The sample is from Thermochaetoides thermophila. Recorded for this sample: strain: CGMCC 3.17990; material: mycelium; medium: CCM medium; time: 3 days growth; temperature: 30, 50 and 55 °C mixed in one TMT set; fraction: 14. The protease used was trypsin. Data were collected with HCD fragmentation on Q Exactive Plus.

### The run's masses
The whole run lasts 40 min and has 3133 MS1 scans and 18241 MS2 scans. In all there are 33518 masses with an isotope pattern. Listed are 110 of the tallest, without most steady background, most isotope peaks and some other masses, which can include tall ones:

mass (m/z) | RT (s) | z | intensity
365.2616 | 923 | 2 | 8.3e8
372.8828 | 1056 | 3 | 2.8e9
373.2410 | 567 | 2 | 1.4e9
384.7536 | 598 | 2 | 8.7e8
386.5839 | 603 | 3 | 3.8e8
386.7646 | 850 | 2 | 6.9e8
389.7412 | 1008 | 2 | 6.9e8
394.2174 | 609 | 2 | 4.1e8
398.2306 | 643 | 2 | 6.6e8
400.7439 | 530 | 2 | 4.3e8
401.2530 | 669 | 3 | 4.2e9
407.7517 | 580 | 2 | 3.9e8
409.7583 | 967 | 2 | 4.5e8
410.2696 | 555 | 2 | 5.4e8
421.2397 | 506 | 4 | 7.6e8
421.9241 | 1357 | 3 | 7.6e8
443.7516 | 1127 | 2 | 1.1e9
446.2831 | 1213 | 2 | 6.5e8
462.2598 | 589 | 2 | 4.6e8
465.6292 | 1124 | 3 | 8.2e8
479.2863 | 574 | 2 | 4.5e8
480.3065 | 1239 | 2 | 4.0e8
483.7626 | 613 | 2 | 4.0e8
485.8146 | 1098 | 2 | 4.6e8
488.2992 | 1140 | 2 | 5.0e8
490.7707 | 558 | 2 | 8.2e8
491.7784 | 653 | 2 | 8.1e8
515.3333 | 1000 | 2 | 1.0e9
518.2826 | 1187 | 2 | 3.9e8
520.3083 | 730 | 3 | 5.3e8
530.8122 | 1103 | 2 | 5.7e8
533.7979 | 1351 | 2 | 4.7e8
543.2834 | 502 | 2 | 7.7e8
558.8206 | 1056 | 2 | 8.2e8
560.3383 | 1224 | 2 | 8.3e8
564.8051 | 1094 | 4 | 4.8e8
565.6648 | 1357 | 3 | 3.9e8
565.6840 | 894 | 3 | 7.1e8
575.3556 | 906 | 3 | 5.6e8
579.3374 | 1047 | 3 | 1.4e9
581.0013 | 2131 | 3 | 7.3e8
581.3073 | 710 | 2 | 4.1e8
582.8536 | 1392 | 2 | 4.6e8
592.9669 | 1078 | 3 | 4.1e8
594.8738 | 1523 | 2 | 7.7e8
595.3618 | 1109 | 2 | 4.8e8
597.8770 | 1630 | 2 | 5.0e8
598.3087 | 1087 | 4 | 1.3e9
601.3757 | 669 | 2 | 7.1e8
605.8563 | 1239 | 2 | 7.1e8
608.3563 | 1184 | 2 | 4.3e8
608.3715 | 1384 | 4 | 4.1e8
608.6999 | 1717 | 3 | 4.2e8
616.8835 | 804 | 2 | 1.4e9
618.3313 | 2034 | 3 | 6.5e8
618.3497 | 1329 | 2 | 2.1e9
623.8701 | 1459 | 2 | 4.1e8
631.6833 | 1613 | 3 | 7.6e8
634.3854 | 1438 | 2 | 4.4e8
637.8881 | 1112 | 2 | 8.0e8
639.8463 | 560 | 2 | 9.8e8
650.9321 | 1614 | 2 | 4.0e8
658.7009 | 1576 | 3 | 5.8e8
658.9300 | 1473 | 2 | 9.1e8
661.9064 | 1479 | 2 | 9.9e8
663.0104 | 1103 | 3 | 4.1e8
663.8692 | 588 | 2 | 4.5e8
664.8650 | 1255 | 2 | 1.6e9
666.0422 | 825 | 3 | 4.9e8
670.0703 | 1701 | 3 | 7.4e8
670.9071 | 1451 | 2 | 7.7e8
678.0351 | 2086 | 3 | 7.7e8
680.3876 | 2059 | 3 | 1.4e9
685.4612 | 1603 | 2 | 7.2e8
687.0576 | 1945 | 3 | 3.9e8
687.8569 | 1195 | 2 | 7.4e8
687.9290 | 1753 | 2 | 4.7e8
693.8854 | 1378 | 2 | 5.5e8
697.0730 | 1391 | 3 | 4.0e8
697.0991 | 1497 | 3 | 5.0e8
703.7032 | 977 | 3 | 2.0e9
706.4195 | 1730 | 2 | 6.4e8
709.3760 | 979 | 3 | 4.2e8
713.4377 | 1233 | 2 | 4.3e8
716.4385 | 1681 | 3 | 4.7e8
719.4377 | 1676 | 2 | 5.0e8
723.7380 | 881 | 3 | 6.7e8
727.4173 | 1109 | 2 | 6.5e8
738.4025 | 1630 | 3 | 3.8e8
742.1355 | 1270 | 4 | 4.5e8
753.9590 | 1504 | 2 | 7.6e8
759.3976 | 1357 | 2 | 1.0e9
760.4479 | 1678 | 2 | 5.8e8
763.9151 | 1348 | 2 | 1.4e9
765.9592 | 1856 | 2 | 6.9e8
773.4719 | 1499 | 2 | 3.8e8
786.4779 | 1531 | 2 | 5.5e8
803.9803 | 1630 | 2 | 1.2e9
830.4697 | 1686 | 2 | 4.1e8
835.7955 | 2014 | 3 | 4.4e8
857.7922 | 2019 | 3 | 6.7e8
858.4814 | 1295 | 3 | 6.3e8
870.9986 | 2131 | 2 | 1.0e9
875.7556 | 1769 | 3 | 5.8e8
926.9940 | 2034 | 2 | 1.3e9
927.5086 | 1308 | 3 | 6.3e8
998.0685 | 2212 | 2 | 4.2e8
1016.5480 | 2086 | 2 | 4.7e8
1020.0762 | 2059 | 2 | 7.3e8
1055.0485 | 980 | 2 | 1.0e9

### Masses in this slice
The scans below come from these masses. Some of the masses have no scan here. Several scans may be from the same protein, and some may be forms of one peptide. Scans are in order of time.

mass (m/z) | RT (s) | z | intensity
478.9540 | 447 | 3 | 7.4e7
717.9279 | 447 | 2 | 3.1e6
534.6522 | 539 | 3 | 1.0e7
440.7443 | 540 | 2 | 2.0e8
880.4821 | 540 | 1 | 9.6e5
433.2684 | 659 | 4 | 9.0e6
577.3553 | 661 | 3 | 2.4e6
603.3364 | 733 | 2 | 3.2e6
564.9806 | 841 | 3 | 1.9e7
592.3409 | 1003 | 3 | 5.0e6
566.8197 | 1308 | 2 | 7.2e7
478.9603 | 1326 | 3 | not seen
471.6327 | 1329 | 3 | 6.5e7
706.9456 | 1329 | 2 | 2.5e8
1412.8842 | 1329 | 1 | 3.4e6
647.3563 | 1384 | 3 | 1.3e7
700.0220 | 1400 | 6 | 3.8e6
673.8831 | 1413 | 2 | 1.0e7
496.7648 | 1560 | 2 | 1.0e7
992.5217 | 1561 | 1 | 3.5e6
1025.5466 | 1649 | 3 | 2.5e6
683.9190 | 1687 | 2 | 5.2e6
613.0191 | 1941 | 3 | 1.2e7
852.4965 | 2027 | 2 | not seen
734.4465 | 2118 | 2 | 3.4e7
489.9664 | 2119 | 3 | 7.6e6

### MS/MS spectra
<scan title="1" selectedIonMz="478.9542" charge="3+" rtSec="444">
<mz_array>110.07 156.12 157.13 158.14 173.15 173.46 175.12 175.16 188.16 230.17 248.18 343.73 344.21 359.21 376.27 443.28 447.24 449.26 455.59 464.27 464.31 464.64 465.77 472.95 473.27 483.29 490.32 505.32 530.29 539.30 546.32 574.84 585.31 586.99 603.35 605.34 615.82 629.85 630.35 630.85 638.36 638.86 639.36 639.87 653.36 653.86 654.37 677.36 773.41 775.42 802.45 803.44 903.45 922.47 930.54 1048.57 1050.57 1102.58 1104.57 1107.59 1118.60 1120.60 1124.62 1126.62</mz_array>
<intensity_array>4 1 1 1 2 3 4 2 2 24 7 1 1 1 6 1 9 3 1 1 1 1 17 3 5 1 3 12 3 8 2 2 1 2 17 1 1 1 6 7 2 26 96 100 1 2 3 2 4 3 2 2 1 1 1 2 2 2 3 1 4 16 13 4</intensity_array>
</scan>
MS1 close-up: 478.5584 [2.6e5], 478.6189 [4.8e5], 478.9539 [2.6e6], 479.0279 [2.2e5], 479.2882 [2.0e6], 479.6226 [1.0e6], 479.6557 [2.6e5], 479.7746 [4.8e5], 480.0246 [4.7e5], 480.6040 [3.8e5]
Peak labels: 230.17 -> tag ion; 465.77 -> b6++; 505.32 -> y2; 376.27 -> y1; 472.95 -> p-H2O+++; 530.29 -> b7++; 574.84 -> y7++; 546.32 -> y6++; 677.36 -> y4; 930.54 -> b6; 344.21 -> b2
Proposed sequence: (tmt)-GGGK(tmt)GDEK(tmt)
Assignment confidence: fairly confident, 90%
Protein: Small ribosomal subunit protein uS5 (CTHT_0047910, G0SAV4, Chaetomium thermophilum)

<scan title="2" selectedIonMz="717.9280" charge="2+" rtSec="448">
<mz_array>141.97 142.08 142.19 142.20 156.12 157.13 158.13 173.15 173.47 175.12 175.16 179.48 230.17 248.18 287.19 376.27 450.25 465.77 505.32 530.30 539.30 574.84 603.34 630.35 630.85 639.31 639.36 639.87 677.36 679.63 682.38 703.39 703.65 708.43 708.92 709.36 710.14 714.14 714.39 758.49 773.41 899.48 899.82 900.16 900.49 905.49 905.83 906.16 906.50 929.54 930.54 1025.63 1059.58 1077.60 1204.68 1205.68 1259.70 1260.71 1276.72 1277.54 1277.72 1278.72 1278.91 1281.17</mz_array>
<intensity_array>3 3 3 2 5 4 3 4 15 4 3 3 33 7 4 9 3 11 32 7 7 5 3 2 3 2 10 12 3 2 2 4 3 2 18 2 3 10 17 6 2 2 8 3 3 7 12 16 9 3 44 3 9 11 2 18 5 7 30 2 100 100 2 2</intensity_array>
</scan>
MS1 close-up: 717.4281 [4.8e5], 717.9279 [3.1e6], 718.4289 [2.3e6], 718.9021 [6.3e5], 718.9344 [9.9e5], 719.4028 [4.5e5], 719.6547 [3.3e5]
The same neutral mass as scan 1, at another charge and at about the same time. Shared peaks include that scan's b6, b6++, b7++, y1, y2, y4 and y7++.
Peak labels: 930.54 -> b6; 230.17 -> tag ion; 505.32 -> y2; 708.92 -> p-H2O++; 465.77 -> b6++; 376.27 -> y1; 1059.58 -> b7; 530.30 -> b7++; 758.49 -> b4; 574.84 -> y7++; 287.19 -> b1; 677.36 -> y4
Proposed sequence: (tmt)-GGGK(tmt)GDEK(tmt)
Assignment confidence: leaning, 75%
Protein: Small ribosomal subunit protein uS5 (CTHT_0047910, G0SAV4, Chaetomium thermophilum), if the peptide is right

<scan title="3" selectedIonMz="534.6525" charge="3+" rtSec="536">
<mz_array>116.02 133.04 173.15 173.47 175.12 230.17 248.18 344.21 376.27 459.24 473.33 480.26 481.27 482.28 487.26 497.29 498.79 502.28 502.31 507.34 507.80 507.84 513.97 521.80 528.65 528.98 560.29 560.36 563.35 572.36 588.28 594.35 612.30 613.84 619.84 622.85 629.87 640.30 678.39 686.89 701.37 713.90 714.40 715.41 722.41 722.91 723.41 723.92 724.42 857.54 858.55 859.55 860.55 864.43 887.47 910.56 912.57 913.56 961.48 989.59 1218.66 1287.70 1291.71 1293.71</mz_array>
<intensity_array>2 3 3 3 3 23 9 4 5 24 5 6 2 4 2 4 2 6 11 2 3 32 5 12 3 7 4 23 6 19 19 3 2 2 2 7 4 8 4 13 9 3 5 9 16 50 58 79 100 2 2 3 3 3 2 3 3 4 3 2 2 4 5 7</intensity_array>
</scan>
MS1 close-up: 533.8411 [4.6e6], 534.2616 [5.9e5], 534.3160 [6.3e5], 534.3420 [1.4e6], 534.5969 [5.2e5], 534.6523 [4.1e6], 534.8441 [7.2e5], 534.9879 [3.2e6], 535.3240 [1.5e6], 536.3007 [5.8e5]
Peak labels: 507.84 -> y5++; 459.24 -> b2; 560.36 -> y3; 230.17 -> tag ion; 572.36 -> y6++; 588.28 -> b3; 521.80 -> b5++; 528.98 -> p-NH3+++; 563.35 -> y6-H2O++; 376.27 -> y1; 629.87 -> y7++; 344.21 -> b1; 560.29 -> a3; 528.65 -> p-H2O+++; 613.84 -> b7++
Proposed sequence: (tmt)-NDEPK(tmt)PSK(tmt)
Assignment confidence: confident, 99%
Protein: Uncharacterized protein (CTHT_0026870, G0S6U1, Chaetomium thermophilum)

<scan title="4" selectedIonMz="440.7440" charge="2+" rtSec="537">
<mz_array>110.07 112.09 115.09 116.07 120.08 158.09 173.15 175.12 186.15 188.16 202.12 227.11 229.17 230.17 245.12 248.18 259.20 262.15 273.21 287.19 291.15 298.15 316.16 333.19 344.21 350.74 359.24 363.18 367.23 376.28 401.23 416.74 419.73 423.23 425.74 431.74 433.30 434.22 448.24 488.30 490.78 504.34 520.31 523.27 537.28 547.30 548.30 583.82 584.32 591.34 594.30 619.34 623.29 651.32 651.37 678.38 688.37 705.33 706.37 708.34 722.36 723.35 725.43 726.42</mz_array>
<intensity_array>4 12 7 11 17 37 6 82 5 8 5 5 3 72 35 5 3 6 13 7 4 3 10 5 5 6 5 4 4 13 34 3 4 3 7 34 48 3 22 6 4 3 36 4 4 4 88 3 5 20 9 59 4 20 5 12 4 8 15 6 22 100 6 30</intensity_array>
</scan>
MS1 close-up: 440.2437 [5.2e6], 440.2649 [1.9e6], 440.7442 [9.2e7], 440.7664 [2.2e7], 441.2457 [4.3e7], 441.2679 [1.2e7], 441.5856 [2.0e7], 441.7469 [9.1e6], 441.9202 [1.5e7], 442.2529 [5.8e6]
Peak labels: 548.30 -> b4; 175.12 -> y1; 230.17 -> tag ion; 619.34 -> b5; 158.09 -> y1-NH3; 520.31 -> a4; 245.12 -> y2-NH3; 401.23 -> b3; 431.74 -> p-H2O++; 591.34 -> a5; 120.08 -> immonium F; 706.37 -> b6; 678.38 -> a6; 112.09 -> immonium R-NH3; 316.16 -> y3-NH3; 594.30 -> y6; 287.19 -> b1; 262.15 -> y2; 344.21 -> b2; 333.19 -> y3; 537.28 -> y5; 259.20 -> a1
Proposed sequence: (tmt)-GGGFASR
Assignment confidence: confident, 99%
Protein: Small ribosomal subunit protein uS5 (CTHT_0047910, G0SAV4, Chaetomium thermophilum)

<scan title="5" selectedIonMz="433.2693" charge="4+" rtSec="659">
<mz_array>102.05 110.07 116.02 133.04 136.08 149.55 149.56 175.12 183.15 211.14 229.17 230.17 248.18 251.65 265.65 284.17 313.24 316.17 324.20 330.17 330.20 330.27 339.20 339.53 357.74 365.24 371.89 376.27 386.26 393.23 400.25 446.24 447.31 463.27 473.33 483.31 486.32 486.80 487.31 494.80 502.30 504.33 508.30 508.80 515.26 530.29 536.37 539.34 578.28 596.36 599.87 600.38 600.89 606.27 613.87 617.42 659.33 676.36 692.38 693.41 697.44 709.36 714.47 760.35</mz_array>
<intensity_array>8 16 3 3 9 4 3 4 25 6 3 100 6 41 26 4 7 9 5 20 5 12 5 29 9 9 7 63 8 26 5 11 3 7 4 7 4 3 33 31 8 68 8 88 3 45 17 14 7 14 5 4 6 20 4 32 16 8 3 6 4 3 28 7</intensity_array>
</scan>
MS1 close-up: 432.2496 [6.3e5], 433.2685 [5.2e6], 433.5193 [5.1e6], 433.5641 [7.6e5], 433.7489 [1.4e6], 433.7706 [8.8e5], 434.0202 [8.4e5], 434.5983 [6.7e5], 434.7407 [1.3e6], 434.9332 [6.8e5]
Peak labels: 230.17 -> tag ion; 508.80 -> b4++; 504.33 -> y2; 376.27 -> y1; 530.29 -> b2; 487.31 -> y2-NH3; 617.42 -> y3; 339.53 -> b4+++; 714.47 -> y4; 393.23 -> b1; 265.65 -> b2++; 183.15 -> internal-PL-CO; 330.17 -> b3++; 536.37 -> y5++; 110.07 -> immonium H; 659.33 -> b3; 365.24 -> a1; 136.08 -> immonium Y; 357.74 -> y4++; 502.30 -> a2; 102.05 -> immonium E; 371.89 -> b5+++; 211.14 -> internal-PL; 600.89 -> y6++; 339.20 -> internal-PLQ; 613.87 -> b6++; 486.32 -> y2-H2O; 697.44 -> y4-NH3
Proposed sequence: (tmt)-YHEK(tmt)PLQK(tmt)
Assignment confidence: confident, 99%
Protein: E3 ubiquitin-protein ligase PEP5 (CTHT_0015500, G0S204, Chaetomium thermophilum)

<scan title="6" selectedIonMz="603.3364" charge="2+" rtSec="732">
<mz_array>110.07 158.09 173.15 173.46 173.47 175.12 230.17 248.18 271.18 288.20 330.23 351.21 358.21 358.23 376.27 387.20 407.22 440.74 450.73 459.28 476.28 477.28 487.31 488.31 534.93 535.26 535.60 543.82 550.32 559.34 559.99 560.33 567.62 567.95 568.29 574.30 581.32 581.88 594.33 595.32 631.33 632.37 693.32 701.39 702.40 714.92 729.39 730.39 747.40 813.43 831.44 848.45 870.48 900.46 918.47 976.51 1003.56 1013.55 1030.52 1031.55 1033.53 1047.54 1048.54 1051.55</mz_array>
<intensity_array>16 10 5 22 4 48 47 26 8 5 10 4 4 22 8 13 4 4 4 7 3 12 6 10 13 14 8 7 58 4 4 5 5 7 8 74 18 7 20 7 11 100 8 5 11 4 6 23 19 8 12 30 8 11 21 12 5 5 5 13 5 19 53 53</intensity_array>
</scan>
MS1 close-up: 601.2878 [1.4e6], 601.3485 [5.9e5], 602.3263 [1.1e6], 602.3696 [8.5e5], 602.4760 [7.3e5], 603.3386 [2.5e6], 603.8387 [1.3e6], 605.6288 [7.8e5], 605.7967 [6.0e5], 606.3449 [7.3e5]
Peak labels: 632.37 -> y6; 574.30 -> b3; 175.12 -> y1; 230.17 -> tag ion; 848.45 -> y8; 730.39 -> b5; 358.23 -> b1; 918.47 -> b7; 594.33 -> p-H2O++; 747.40 -> y7; 1031.55 -> b8; 831.44 -> b6; 631.33 -> b4; 702.40 -> a5; 900.46 -> b7-H2O; 330.23 -> a1; 158.09 -> y1-NH3; 271.18 -> y2-NH3; 813.43 -> b6-H2O; 459.28 -> b2; 729.39 -> y7-H2O; 1013.55 -> b8-H2O; 1003.56 -> a8; 288.20 -> y2; 358.21 -> y3-NH3; 476.28 -> y4
Proposed sequence: (tmt)-QTN(deam)GVTSLR
Assignment confidence: confident, 99%
Protein: Pantothenate kinase-like protein (CTHT_0014340, G0S1P5, Chaetomium thermophilum)

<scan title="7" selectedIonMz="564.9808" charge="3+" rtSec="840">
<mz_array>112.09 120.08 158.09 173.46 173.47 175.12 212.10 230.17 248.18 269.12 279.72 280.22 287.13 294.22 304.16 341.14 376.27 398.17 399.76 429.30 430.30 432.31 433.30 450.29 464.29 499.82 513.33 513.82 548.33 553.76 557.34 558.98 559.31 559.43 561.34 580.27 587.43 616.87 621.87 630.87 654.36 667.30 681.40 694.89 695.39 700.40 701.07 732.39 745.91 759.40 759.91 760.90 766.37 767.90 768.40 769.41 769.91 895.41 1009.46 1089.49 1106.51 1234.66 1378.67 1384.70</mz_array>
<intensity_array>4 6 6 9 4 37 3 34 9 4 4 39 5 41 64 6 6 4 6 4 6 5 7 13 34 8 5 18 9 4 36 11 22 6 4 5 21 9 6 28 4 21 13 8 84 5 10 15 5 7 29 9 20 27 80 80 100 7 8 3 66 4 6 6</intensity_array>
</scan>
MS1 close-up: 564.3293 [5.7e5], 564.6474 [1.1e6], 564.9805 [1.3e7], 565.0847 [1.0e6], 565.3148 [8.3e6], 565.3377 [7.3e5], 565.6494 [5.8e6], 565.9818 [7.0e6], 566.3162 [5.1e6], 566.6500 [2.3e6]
Peak labels: 695.39 -> b8++; 1106.51 -> y9; 304.16 -> y2; 294.22 -> b1++; 175.12 -> y1; 557.34 -> b6++; 464.29 -> b4++; 230.17 -> tag ion; 759.91 -> b9++; 630.87 -> b7++; 559.31 -> p-NH3+++; 667.30 -> y5; 587.43 -> b1; 766.37 -> y6; 513.82 -> b5++; 558.98 -> p-H2O+++; 548.33 -> b6-H2O++; 1009.46 -> y8; 895.41 -> y7; 399.76 -> b3++; 621.87 -> b7-H2O++; 120.08 -> immonium F; 559.43 -> a1; 341.14 -> internal-PNE; 158.09 -> y1-NH3; 287.13 -> y2-NH3; 580.27 -> y4; 553.76 -> y9++; 112.09 -> immonium R-NH3; 212.10 -> internal-PN; 1089.49 -> y9-NH3
Proposed sequence: (tmt)-K(tmt)PNEVSFEER
Assignment confidence: confident, 99%
Protein: L-arabinitol 4-dehydrogenase (CTHT_0073860, G0SHY8, Chaetomium thermophilum)

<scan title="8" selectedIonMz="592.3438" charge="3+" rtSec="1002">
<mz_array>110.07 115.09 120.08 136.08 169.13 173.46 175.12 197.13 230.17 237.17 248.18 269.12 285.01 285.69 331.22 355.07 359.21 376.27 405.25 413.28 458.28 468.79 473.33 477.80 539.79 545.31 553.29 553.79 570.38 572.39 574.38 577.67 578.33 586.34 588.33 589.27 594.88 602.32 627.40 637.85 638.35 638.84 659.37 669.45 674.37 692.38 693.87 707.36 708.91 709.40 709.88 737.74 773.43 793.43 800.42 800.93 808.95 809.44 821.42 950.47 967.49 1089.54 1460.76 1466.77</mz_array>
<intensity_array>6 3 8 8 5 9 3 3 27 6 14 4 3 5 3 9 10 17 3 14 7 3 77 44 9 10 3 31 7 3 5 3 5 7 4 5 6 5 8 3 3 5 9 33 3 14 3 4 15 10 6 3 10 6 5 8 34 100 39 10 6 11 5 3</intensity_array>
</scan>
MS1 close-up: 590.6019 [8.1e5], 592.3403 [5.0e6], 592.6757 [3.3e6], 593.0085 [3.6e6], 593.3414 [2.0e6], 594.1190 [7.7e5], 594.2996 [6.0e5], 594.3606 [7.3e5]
Peak labels: 473.33 -> y2; 477.80 -> y6++; 821.42 -> b5; 669.45 -> y4; 553.79 -> b7++; 230.17 -> tag ion; 376.27 -> y1; 708.91 -> y10++; 692.38 -> b4; 413.28 -> y5++; 1089.54 -> b7-NH3; 359.21 -> b1; 545.31 -> b3; 950.47 -> b6; 659.37 -> y9++; 120.08 -> immonium F; 586.34 -> p-H2O+++; 458.28 -> b2; 237.17 -> y2++; 793.43 -> a5; 169.13 -> internal-PV-CO; 674.37 -> b4-H2O; 331.22 -> a1; 197.13 -> internal-PV; 572.39 -> y3; 468.79 -> y6-H2O++
Proposed sequence: (tmt)-EVSFEERPVPK(tmt)
Assignment confidence: fairly confident, 90%
Protein: L-arabinitol 4-dehydrogenase (CTHT_0073860, G0SHY8, Chaetomium thermophilum)

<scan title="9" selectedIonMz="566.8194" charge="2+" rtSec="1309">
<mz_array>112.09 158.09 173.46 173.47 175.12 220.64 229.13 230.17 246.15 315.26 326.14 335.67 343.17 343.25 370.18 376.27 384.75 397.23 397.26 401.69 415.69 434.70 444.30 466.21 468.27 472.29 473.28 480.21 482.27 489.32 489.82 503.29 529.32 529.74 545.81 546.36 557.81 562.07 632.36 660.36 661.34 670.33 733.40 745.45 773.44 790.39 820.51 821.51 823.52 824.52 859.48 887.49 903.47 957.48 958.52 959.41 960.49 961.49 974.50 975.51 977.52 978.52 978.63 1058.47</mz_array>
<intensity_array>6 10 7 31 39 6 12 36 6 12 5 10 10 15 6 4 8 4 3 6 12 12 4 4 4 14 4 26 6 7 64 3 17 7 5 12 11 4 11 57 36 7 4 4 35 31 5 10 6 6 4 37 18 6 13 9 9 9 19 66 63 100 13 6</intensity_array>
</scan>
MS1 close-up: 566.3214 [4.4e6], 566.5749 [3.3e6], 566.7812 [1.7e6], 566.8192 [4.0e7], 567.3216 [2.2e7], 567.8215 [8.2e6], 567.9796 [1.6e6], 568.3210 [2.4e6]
Peak labels: 660.36 -> b4; 175.12 -> y1; 887.49 -> b6; 230.17 -> tag ion; 661.34 -> y6; 773.44 -> b5; 790.39 -> y7; 529.32 -> b3; 343.25 -> b1; 472.29 -> b2; 958.52 -> b7; 229.13 -> y2-NH3; 315.26 -> a1; 557.81 -> p-H2O++; 632.36 -> a4; 158.09 -> y1-NH3; 343.17 -> y3-NH3; 246.15 -> y2; 112.09 -> immonium R-NH3; 473.28 -> y4; 859.48 -> a6; 444.30 -> a2; 745.45 -> a5
Proposed sequence: (tmt)-LEGMLNAR
Assignment confidence: confident, 99%
Protein: Eukaryotic translation initiation factor 3 subunit H (CTHT_0031570, G0S4M8, Chaetomium thermophilum)

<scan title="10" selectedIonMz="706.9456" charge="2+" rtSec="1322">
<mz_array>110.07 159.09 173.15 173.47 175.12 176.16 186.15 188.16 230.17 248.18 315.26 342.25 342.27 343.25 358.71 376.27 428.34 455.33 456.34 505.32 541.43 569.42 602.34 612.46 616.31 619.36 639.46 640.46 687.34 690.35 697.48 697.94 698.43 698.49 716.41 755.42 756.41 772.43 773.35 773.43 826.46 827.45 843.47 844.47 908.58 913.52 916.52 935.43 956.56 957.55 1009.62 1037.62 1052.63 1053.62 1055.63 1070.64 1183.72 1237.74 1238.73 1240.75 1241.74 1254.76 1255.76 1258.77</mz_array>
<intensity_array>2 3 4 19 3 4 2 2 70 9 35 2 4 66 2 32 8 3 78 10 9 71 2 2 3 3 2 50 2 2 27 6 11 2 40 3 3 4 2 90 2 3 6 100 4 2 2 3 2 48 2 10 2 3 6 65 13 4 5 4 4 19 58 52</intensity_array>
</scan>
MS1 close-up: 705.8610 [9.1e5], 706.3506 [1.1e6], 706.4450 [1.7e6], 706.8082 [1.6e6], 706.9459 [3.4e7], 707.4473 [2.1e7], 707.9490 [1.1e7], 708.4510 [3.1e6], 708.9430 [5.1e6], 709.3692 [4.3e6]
Peak labels: 844.47 -> y6; 773.43 -> y5; 456.34 -> b2; 569.42 -> b3; 230.17 -> tag ion; 343.25 -> b1; 1070.64 -> y8; 640.46 -> b4; 957.55 -> y7; 716.41 -> y4; 315.26 -> a1; 376.27 -> y1; 697.48 -> b5; 698.43 -> p-NH3++; 1037.62 -> b8; 505.32 -> y2; 541.43 -> a3; 428.34 -> a2; 697.94 -> p-H2O++; 908.58 -> b7; 756.41 -> y5-NH3; 619.36 -> y3; 1053.62 -> y8-H2O isotope; 827.45 -> y6-NH3; 755.42 -> y5-H2O; 1009.62 -> a8; 1052.63 -> y8-H2O; 358.71 -> y4++; 612.46 -> a4; 602.34 -> y3-NH3; 826.46 -> y6-H2O
Proposed sequence: (tmt)-ILIAGPNEK(tmt)
Assignment confidence: confident, 99%
Protein: L-arabinitol 4-dehydrogenase (CTHT_0073860, G0SHY8, Chaetomium thermophilum)

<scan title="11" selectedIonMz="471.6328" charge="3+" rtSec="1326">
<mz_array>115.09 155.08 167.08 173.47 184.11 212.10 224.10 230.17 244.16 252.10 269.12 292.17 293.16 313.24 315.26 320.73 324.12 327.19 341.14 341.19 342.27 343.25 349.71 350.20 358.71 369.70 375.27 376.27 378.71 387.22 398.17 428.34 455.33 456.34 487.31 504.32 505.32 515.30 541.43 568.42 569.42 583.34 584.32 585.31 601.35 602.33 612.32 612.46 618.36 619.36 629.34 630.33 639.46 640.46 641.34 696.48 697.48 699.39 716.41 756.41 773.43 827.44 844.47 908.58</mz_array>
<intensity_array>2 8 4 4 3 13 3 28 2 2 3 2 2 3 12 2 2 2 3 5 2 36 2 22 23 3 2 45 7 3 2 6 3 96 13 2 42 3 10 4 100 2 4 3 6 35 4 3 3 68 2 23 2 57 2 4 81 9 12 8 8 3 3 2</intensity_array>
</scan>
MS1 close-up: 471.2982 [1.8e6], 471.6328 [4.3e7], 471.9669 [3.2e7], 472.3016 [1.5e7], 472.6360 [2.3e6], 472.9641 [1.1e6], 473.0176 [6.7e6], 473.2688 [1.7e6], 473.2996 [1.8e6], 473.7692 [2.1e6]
The same neutral mass as scan 10, in a different charge state and at about the same time. The peaks in common include that scan's b7, y1, y2, y3, y4, y4++, y5 and y6.
Peak labels: 569.42 -> b3; 456.34 -> b2; 697.48 -> b5; 619.36 -> y3; 640.46 -> b4; 376.27 -> y1; 505.32 -> y2; 343.25 -> b1; 602.33 -> y3-NH3; 230.17 -> tag ion; 358.71 -> y4++; 350.20 -> y4-NH3++; 487.31 -> y2-H2O; 212.10 -> internal-PN; 315.26 -> a1; 716.41 -> y4; 541.43 -> a3; 699.39 -> y4-NH3; 756.41 -> y5-NH3; 155.08 -> internal-GP; 773.43 -> y5; 378.71 -> y5-NH3++; 601.35 -> y3-H2O; 428.34 -> a2; 844.47 -> y6; 612.46 -> a4; 184.11 -> internal-PN-CO; 269.12 -> internal-GPN; 387.22 -> y5++; 341.14 -> internal-PNE; 827.44 -> y6-NH3; 349.71 -> y4-H2O++; 244.16 -> y2-H2O++; 398.17 -> internal-GPNE; 908.58 -> b7
Proposed sequence: (tmt)-ILIAGPNEK(tmt)
Assignment confidence: confident, 99%
Protein: L-arabinitol 4-dehydrogenase (CTHT_0073860, G0SHY8, Chaetomium thermophilum)

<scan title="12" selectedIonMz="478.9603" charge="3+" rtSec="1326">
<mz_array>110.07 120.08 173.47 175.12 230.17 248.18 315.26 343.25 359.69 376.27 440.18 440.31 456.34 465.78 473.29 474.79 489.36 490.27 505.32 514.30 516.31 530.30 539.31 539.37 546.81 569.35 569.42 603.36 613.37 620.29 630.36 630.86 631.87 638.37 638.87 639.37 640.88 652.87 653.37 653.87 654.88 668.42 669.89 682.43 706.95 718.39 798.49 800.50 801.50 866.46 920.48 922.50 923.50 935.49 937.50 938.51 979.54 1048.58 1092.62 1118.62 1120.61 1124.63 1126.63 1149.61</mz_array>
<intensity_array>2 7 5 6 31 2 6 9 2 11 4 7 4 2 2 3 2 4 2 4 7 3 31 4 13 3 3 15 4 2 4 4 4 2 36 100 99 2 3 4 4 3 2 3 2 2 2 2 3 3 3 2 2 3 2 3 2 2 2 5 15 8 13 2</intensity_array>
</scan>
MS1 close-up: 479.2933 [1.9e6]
Peak labels: no ion series assigned
Proposed sequence: unidentified

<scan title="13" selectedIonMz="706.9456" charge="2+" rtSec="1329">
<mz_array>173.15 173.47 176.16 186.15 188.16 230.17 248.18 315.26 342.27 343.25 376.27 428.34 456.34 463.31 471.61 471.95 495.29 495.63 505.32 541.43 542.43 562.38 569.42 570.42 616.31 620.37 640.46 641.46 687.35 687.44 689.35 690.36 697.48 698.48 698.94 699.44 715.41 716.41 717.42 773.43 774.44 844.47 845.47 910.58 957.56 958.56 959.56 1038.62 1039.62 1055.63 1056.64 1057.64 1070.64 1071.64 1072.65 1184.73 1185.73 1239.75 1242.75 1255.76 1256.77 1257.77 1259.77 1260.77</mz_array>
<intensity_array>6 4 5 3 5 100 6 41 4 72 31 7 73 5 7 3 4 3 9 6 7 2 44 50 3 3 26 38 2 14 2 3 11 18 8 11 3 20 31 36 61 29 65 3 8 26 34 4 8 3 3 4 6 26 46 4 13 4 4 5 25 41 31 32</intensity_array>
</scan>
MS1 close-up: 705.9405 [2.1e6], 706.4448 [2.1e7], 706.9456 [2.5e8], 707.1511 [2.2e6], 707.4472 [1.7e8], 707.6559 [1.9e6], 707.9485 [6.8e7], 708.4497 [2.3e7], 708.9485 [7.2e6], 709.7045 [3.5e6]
Same precursor as scan 10 and at about the same time. The peaks in common include that scan's b5, y1, y2, y4, y5, y6, y7 and y8.
Peak labels: 230.17 -> tag ion; 456.34 -> b2; 343.25 -> b1; 569.42 -> b3; 315.26 -> a1; 773.43 -> y5; 376.27 -> y1; 844.47 -> y6; 640.46 -> b4; 716.41 -> y4; 697.48 -> b5; 505.32 -> y2; 957.56 -> y7; 428.34 -> a2; 541.43 -> a3; 1070.64 -> y8
Proposed sequence: (tmt)-ILIAGPNEK(tmt)
Assignment confidence: confident, 99%
Protein: L-arabinitol 4-dehydrogenase (CTHT_0073860, G0SHY8, Chaetomium thermophilum)

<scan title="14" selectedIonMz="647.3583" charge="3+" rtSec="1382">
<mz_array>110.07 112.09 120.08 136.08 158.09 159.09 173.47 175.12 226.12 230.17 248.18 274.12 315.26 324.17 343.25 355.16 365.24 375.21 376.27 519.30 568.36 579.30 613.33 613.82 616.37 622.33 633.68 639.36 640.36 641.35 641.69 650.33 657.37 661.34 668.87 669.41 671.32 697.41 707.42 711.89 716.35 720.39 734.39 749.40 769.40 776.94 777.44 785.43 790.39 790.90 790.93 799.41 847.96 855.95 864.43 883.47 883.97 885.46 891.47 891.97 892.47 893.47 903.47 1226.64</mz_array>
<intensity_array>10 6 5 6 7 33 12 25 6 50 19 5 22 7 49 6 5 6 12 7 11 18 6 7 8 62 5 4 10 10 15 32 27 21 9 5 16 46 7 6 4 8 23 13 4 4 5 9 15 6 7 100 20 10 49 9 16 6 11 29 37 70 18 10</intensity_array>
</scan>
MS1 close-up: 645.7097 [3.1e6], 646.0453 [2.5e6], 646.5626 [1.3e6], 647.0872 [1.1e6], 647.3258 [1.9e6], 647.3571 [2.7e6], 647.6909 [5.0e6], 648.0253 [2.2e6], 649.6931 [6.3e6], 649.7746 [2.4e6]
Compared with scan 9, this peptide measures about 807.43 Da heavier. Shared peaks include scan 9's b1, y1, y6 and y7.
Peak labels: 799.41 -> y14++; 622.33 -> y11++; 230.17 -> tag ion; 343.25 -> b1; 697.41 -> b4; 175.12 -> y1; 734.39 -> b11++; 315.26 -> a1; 661.34 -> y6; 847.96 -> b13++; 903.47 -> y8; 883.97 -> b14++ isotope; 790.39 -> y7; 641.69 -> p-NH3+++; 568.36 -> b3; 1226.64 -> y11-NH3; 640.36 -> b9++; 641.35 -> p-H2O+++; 668.87 -> b10++; 883.47 -> b14++; 790.93 -> b12++; 613.82 -> y11-NH3++; 519.30 -> b7++; 158.09 -> y1-NH3; 790.90 -> y14-NH3++; 885.46 -> y8-H2O; 226.12 -> internal-PQ; 613.33 -> y11-H2O++; 355.16 -> internal-PQE; 112.09 -> immonium R-NH3; 777.44 -> b5-NH3; 669.41 -> a4
Proposed sequence: (tmt)-LPQEPSRLEGMLNAR
Assignment confidence: confident, 99%
Protein: Eukaryotic translation initiation factor 3 subunit H (CTHT_0031570, G0S4M8, Chaetomium thermophilum)

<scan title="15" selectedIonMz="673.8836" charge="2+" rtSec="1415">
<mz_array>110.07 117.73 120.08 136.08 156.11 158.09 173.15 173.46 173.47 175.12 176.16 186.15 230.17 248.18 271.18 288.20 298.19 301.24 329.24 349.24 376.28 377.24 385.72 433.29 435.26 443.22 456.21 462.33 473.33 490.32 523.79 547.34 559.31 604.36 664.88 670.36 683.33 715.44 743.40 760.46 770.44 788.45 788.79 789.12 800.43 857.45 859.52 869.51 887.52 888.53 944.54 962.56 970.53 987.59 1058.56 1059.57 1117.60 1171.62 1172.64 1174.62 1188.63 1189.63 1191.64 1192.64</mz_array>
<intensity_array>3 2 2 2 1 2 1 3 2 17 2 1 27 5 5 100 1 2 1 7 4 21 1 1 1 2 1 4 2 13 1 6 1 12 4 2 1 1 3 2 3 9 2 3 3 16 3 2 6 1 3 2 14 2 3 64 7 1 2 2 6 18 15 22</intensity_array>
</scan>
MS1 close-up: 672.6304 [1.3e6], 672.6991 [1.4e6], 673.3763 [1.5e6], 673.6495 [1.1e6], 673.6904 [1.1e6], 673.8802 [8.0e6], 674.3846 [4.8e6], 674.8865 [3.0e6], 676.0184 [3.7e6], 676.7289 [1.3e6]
Peak labels: 288.20 -> y2; 1059.57 -> b9; 230.17 -> tag ion; 377.24 -> b1; 175.12 -> y1; 857.45 -> y9; 970.53 -> y10; 490.32 -> b2; 604.36 -> b4; 788.45 -> b6; 349.24 -> a1; 547.34 -> b3; 887.52 -> b7; 271.18 -> y2-NH3; 462.33 -> a2; 664.88 -> p-H2O++; 859.52 -> a7; 800.43 -> y8; 743.40 -> y7; 944.54 -> b8; 770.44 -> b6-H2O; 158.09 -> y1-NH3; 1172.64 -> b10; 120.08 -> immonium F; 443.22 -> y4-NH3; 869.51 -> b7-H2O; 456.21 -> internal-PSVGD
Proposed sequence: (tmt)-FIGGPSVGDIR
Assignment confidence: confident, 99%
Protein: Uncharacterized protein (CTHT_0062840, G0SE84, Chaetomium thermophilum)

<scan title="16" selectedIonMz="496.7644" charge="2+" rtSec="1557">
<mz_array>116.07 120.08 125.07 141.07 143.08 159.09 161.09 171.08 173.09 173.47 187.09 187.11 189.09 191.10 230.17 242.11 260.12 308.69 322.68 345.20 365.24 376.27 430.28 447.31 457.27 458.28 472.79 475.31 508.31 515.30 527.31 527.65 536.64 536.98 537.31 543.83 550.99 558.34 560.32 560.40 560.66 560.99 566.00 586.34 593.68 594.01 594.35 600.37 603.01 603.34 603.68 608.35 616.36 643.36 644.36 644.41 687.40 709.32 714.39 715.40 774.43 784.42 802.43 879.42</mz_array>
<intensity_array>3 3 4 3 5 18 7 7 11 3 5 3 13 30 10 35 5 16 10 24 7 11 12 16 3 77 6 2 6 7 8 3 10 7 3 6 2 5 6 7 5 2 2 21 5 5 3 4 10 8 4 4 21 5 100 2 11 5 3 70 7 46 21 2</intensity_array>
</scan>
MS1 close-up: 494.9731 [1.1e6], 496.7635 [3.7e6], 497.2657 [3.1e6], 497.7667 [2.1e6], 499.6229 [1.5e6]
Peak labels: 644.36 -> b3; 458.28 -> b2; 715.40 -> b4; 784.42 -> b5-H2O; 191.10 -> y2; 345.20 -> b1; 616.36 -> a3; 802.43 -> b5; 159.09 -> immonium W; 189.09 -> internal-ST; 430.28 -> a2; 687.40 -> a4; 173.09 -> y2-H2O; 230.17 -> tag ion; 774.43 -> a5; 161.09 -> internal-ST-CO; 171.08 -> internal-ST-H2O; 260.12 -> y3-H2O
Proposed sequence: (tmt)-DLWASTA
Assignment confidence: fairly confident, 95%
Protein: Uncharacterized protein (CTHT_0026870, G0S6U1, Chaetomium thermophilum)

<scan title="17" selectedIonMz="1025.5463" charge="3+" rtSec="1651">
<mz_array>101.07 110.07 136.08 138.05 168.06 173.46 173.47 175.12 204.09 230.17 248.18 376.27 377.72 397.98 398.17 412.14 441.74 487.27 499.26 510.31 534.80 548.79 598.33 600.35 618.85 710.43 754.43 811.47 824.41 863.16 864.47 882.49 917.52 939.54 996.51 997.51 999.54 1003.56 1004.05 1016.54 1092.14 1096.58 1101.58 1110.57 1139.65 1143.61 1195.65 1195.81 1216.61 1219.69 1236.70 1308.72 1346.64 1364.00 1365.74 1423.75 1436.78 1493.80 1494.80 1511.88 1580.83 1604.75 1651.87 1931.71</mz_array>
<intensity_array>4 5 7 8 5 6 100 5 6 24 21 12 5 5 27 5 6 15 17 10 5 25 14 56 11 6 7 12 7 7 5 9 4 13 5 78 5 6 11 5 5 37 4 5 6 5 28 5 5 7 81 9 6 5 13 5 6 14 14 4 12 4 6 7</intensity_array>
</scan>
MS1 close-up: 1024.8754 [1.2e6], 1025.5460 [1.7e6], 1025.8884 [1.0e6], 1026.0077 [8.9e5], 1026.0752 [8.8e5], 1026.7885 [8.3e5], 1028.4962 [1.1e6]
Peak labels: 1236.70 -> y11; 997.51 -> b9; 600.35 -> b4; 1096.58 -> b10; 1195.65 -> b11; 398.17 -> internal-PGGAD; 230.17 -> tag ion; 487.27 -> b3; 1494.80 -> b14; 1493.80 -> y14; 939.54 -> y8; 1365.74 -> y12; 811.47 -> y7; 1580.83 -> y15; 618.85 -> y11++; 510.31 -> y4; 1308.72 -> b12; 882.49 -> b8; 754.43 -> b6; 1139.65 -> y10; 1651.87 -> y16; 710.43 -> y6; 1436.78 -> y13; 175.12 -> y1; 1423.75 -> b13; 110.07 -> immonium H; 864.47 -> b8-H2O; 101.07 -> immonium Q
Proposed sequence: (tmt)-AADLPGGADVVIDASGAEPSIQTSLHVVR
Assignment confidence: confident, 99%
Protein: L-arabinitol 4-dehydrogenase (CTHT_0073860, G0SHY8, Chaetomium thermophilum)

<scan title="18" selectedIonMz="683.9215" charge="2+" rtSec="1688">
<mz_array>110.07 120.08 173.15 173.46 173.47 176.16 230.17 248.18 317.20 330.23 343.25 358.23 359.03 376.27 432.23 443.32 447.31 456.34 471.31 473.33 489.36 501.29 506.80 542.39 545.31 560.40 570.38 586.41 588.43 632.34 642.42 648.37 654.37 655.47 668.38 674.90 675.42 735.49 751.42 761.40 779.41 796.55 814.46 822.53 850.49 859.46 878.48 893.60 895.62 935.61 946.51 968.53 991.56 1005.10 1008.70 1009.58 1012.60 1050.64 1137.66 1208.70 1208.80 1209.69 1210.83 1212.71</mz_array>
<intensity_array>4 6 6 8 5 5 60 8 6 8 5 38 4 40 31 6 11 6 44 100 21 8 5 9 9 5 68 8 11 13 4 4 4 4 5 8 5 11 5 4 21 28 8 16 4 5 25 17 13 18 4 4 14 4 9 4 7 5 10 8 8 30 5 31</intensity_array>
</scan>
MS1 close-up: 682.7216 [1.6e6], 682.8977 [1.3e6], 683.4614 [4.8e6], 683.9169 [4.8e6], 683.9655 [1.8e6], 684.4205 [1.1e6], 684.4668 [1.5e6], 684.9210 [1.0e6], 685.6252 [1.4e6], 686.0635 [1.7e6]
Peak labels: 230.17 -> tag ion; 376.27 -> y1; 432.23 -> b2; 878.48 -> b6; 489.36 -> y2; 779.41 -> b5; 935.61 -> y6; 822.53 -> y5; 991.56 -> b7; 632.34 -> b4; 735.49 -> y4; 588.43 -> y3; 545.31 -> b3; 317.20 -> b1; 120.08 -> immonium F; 751.42 -> a5; 1050.64 -> y7; 850.49 -> a6; 761.40 -> b5-H2O
Proposed sequence: (tmt)-SN(deam)LSFVLK(tmt)
Assignment confidence: confident, 99%
Protein: L-arabinitol 4-dehydrogenase (CTHT_0073860, G0SHY8, Chaetomium thermophilum)

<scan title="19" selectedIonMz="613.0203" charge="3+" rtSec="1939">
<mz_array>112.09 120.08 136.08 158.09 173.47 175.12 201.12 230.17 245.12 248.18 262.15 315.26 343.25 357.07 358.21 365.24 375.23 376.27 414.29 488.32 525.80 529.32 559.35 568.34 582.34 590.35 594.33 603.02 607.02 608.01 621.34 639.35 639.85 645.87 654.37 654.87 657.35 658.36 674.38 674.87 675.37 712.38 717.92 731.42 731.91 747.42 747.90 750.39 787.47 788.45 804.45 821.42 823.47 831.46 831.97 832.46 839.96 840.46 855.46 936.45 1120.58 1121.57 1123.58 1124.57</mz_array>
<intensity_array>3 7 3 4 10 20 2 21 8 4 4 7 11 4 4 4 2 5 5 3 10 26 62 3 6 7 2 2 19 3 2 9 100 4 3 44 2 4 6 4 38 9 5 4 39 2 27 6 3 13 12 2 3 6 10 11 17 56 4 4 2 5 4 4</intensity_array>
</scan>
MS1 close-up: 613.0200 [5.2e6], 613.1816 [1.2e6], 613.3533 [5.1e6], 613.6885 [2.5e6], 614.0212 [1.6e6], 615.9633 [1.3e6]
Peak labels: 639.85 -> b9++; 559.35 -> y5; 731.91 -> b11++; 675.37 -> b10++; 747.90 -> y13++; 230.17 -> tag ion; 175.12 -> y1; 607.02 -> p-H2O+++; 788.45 -> b12++; 832.46 -> b13++ isotope; 343.25 -> b1; 525.80 -> b7++; 831.97 -> b13++; 245.12 -> y2-NH3; 315.26 -> a1; 674.38 -> y6; 582.34 -> b8++; 158.09 -> y1-NH3; 358.21 -> y3-NH3; 262.15 -> y2; 787.47 -> y7; 112.09 -> immonium R-NH3; 488.32 -> y4; 375.23 -> y3; 657.35 -> y6-NH3; 201.12 -> internal-SL
Proposed sequence: (tmt)-LH(cam)QINASLDAILSR
Assignment confidence: leaning, 65%
Protein: Nucleoporin NUP57 (NUP57, G0S0R2, Chaetomium thermophilum), if the peptide is right

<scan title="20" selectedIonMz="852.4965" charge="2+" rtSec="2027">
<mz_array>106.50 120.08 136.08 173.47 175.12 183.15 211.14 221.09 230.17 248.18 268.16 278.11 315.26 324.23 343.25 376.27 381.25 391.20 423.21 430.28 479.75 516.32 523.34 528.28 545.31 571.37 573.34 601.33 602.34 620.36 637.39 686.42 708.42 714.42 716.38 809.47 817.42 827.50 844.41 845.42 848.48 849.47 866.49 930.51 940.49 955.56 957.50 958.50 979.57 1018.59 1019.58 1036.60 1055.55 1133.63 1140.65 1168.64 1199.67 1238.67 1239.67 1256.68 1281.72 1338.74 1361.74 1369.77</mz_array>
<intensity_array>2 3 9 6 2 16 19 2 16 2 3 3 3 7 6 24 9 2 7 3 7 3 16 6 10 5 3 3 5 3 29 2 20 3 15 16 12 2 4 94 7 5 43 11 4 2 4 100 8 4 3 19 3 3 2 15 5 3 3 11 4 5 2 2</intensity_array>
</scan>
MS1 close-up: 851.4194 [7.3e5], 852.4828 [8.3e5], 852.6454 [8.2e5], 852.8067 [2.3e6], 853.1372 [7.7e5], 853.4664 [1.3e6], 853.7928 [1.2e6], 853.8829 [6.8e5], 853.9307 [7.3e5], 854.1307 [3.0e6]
Peak labels: 230.17 -> tag ion; 817.42 -> y7-NH3; 930.51 -> y8-NH3; 343.25 -> b1; 571.37 -> b3; 1133.63 -> y10; 315.26 -> a1; 120.08 -> immonium F; 1361.74 -> y12; 175.12 -> y1
Proposed sequence: (tmt)-LIDVSLAQEAIFR
Assignment confidence: tentative, 55%
Protein: 116 kDa u5 small nuclear ribonucleoprotein component-like protein (CTHT_0054900, G0SBV2, Chaetomium thermophilum), if the peptide is right

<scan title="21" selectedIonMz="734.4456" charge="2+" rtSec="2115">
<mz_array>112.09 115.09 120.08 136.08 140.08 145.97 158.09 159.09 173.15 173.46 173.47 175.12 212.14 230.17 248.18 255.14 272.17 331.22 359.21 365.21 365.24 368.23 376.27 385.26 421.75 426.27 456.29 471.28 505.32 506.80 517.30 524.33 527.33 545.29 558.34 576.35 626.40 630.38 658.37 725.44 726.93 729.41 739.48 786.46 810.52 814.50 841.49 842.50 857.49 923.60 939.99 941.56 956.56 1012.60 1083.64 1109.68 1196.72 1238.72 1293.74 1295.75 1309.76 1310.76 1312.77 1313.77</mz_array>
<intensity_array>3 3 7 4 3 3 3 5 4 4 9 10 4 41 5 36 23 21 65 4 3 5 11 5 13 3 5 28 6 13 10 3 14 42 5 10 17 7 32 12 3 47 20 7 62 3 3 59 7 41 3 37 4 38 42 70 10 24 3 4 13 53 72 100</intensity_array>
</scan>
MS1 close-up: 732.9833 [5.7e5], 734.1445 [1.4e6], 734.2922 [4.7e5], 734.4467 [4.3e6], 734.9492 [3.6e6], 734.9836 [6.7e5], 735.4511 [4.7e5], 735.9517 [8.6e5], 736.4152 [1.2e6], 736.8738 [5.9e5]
Peak labels: 1109.68 -> y10; 359.21 -> b1; 810.52 -> y8; 842.50 -> b5; 729.41 -> b4; 545.29 -> b2; 1083.64 -> b8; 230.17 -> tag ion; 923.60 -> y9; 1012.60 -> b7; 941.56 -> b6; 255.14 -> y2-NH3; 658.37 -> b3; 272.17 -> y2; 331.22 -> a1; 739.48 -> y7; 626.40 -> y6; 527.33 -> y5; 725.44 -> p-H2O++; 175.12 -> y1; 1196.72 -> b9; 517.30 -> a2; 630.38 -> a3; 159.09 -> immonium W; 456.29 -> y4; 385.26 -> y3; 368.23 -> y3-NH3; 112.09 -> immonium R-NH3; 814.50 -> a5; 158.09 -> y1-NH3
Proposed sequence: (tmt)-EWIALVAALPR
Assignment confidence: confident, 99%
Protein: Uncharacterized protein (CTHT_0026870, G0S6U1, Chaetomium thermophilum)

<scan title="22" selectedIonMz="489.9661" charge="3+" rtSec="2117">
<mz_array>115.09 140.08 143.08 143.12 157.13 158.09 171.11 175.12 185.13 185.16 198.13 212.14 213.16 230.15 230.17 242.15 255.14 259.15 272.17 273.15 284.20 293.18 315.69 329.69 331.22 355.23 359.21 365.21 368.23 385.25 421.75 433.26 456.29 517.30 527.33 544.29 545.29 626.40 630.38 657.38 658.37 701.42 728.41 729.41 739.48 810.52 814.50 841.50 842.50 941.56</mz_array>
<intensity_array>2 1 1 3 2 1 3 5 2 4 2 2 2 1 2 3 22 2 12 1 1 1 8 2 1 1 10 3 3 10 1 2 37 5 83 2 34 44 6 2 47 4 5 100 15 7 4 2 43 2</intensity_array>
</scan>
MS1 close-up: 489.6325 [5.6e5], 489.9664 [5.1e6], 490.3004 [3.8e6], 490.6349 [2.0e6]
The same neutral mass as scan 21, at another charge and at about the same time. Recurring here: scan 21's y1, y2, y3, y4, y5, y6, y7 and y8.
Peak labels: 729.41 -> b4; 527.33 -> y5; 658.37 -> b3; 626.40 -> y6; 842.50 -> b5; 456.29 -> y4; 545.29 -> b2; 255.14 -> y2-NH3; 739.48 -> y7; 272.17 -> y2; 359.21 -> b1; 385.25 -> y3; 810.52 -> y8; 630.38 -> a3; 517.30 -> a2; 175.12 -> y1; 185.16 -> internal-LV-CO; 814.50 -> a5; 701.42 -> a4; 171.11 -> internal-VA; 242.15 -> internal-VAA; 143.12 -> internal-VA-CO; 368.23 -> y3-NH3; 941.56 -> b6; 157.13 -> internal-IA-CO; 213.16 -> internal-LV; 115.09 -> internal-AA-CO; 185.13 -> internal-IA; 230.17 -> tag ion; 284.20 -> internal-ALV; 331.22 -> a1; 355.23 -> internal-ALVA; 143.08 -> internal-AA; 158.09 -> y1-NH3
Proposed sequence: (tmt)-EWIALVAALPR
Assignment confidence: confident, 99%
Protein: Uncharacterized protein (CTHT_0026870, G0S6U1, Chaetomium thermophilum)

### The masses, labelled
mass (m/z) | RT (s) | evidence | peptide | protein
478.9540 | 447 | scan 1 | (tmt)-GGGK(tmt)GDEK(tmt) | Small ribosomal subunit protein uS5 (G0SAV4)
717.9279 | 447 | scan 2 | (tmt)-GGGK(tmt)GDEK(tmt) (uncertain) | Small ribosomal subunit protein uS5 (G0SAV4), if the peptide is right
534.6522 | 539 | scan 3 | (tmt)-NDEPK(tmt)PSK(tmt) | Uncharacterized protein (G0S6U1)
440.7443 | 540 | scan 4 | (tmt)-GGGFASR | Small ribosomal subunit protein uS5 (G0SAV4)
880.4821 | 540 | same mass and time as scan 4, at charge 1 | (tmt)-GGGFASR | Small ribosomal subunit protein uS5 (G0SAV4)
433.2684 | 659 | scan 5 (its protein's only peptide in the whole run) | (tmt)-YHEK(tmt)PLQK(tmt) | E3 ubiquitin-protein ligase PEP5 (G0S204) (rests on one peptide)
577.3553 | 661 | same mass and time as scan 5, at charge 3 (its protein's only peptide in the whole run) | (tmt)-YHEK(tmt)PLQK(tmt) | E3 ubiquitin-protein ligase PEP5 (G0S204) (rests on one peptide)
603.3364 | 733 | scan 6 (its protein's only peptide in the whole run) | (tmt)-QTN(deam)GVTSLR | Pantothenate kinase-like protein (G0S1P5) (rests on one peptide)
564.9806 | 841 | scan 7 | (tmt)-K(tmt)PNEVSFEER | L-arabinitol 4-dehydrogenase (G0SHY8)
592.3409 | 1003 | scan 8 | (tmt)-EVSFEERPVPK(tmt) | L-arabinitol 4-dehydrogenase (G0SHY8)
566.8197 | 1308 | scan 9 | (tmt)-LEGMLNAR | Eukaryotic translation initiation factor 3 subunit H (G0S4M8)
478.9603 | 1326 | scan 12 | no label | -
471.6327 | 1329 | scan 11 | (tmt)-ILIAGPNEK(tmt) | L-arabinitol 4-dehydrogenase (G0SHY8)
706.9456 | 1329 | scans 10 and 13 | (tmt)-ILIAGPNEK(tmt) | L-arabinitol 4-dehydrogenase (G0SHY8)
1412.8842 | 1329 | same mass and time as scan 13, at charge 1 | (tmt)-ILIAGPNEK(tmt) | L-arabinitol 4-dehydrogenase (G0SHY8)
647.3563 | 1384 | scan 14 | (tmt)-LPQEPSRLEGMLNAR | Eukaryotic translation initiation factor 3 subunit H (G0S4M8)
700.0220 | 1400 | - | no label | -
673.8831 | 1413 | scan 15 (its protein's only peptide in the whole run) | (tmt)-FIGGPSVGDIR | Uncharacterized protein (G0SE84) (rests on one peptide)
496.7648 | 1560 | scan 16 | (tmt)-DLWASTA | Uncharacterized protein (G0S6U1)
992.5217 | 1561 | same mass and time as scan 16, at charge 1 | (tmt)-DLWASTA | Uncharacterized protein (G0S6U1)
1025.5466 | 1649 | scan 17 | (tmt)-AADLPGGADVVIDASGAEPSIQTSLHVVR | L-arabinitol 4-dehydrogenase (G0SHY8)
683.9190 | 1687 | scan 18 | (tmt)-SN(deam)LSFVLK(tmt) | L-arabinitol 4-dehydrogenase (G0SHY8)
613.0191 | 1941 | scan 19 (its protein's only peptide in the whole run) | (tmt)-LH(cam)QINASLDAILSR (uncertain) | NUP57, if the peptide is right (rests on one peptide)
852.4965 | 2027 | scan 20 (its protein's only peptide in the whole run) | (tmt)-LIDVSLAQEAIFR (uncertain) | 116 kDa u5 small nuclear ribonucleoprotein component-like protein (G0SBV2), if the peptide is right (rests on one peptide)
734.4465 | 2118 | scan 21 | (tmt)-EWIALVAALPR | Uncharacterized protein (G0S6U1)
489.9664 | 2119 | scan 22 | (tmt)-EWIALVAALPR | Uncharacterized protein (G0S6U1)

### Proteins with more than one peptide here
- Scans 1 and 4: 2 peptides of Small ribosomal subunit protein uS5 (CTHT_0047910, G0SAV4, Chaetomium thermophilum). These scans cover residues 10-16 and 34-41 of its 263 residues. Scan 2 may belong here too.
- Scans 3, 16, 21 and 22: 3 peptides of Uncharacterized protein (CTHT_0026870, G0S6U1, Chaetomium thermophilum). These scans cover residues 136-146, 225-232 and 354-360 of its 360 residues.
- Scans 7, 8, 10, 11, 13, 17 and 18: 5 peptides of L-arabinitol 4-dehydrogenase (CTHT_0073860, G0SHY8, Chaetomium thermophilum). These scans cover residues 6-27, 238-266 and 348-356 of its 383 residues.
- Scans 9 and 14: 2 peptides of Eukaryotic translation initiation factor 3 subunit H (CTHT_0031570, G0S4M8, Chaetomium thermophilum). These scans cover residues 517-531 of its 561 residues.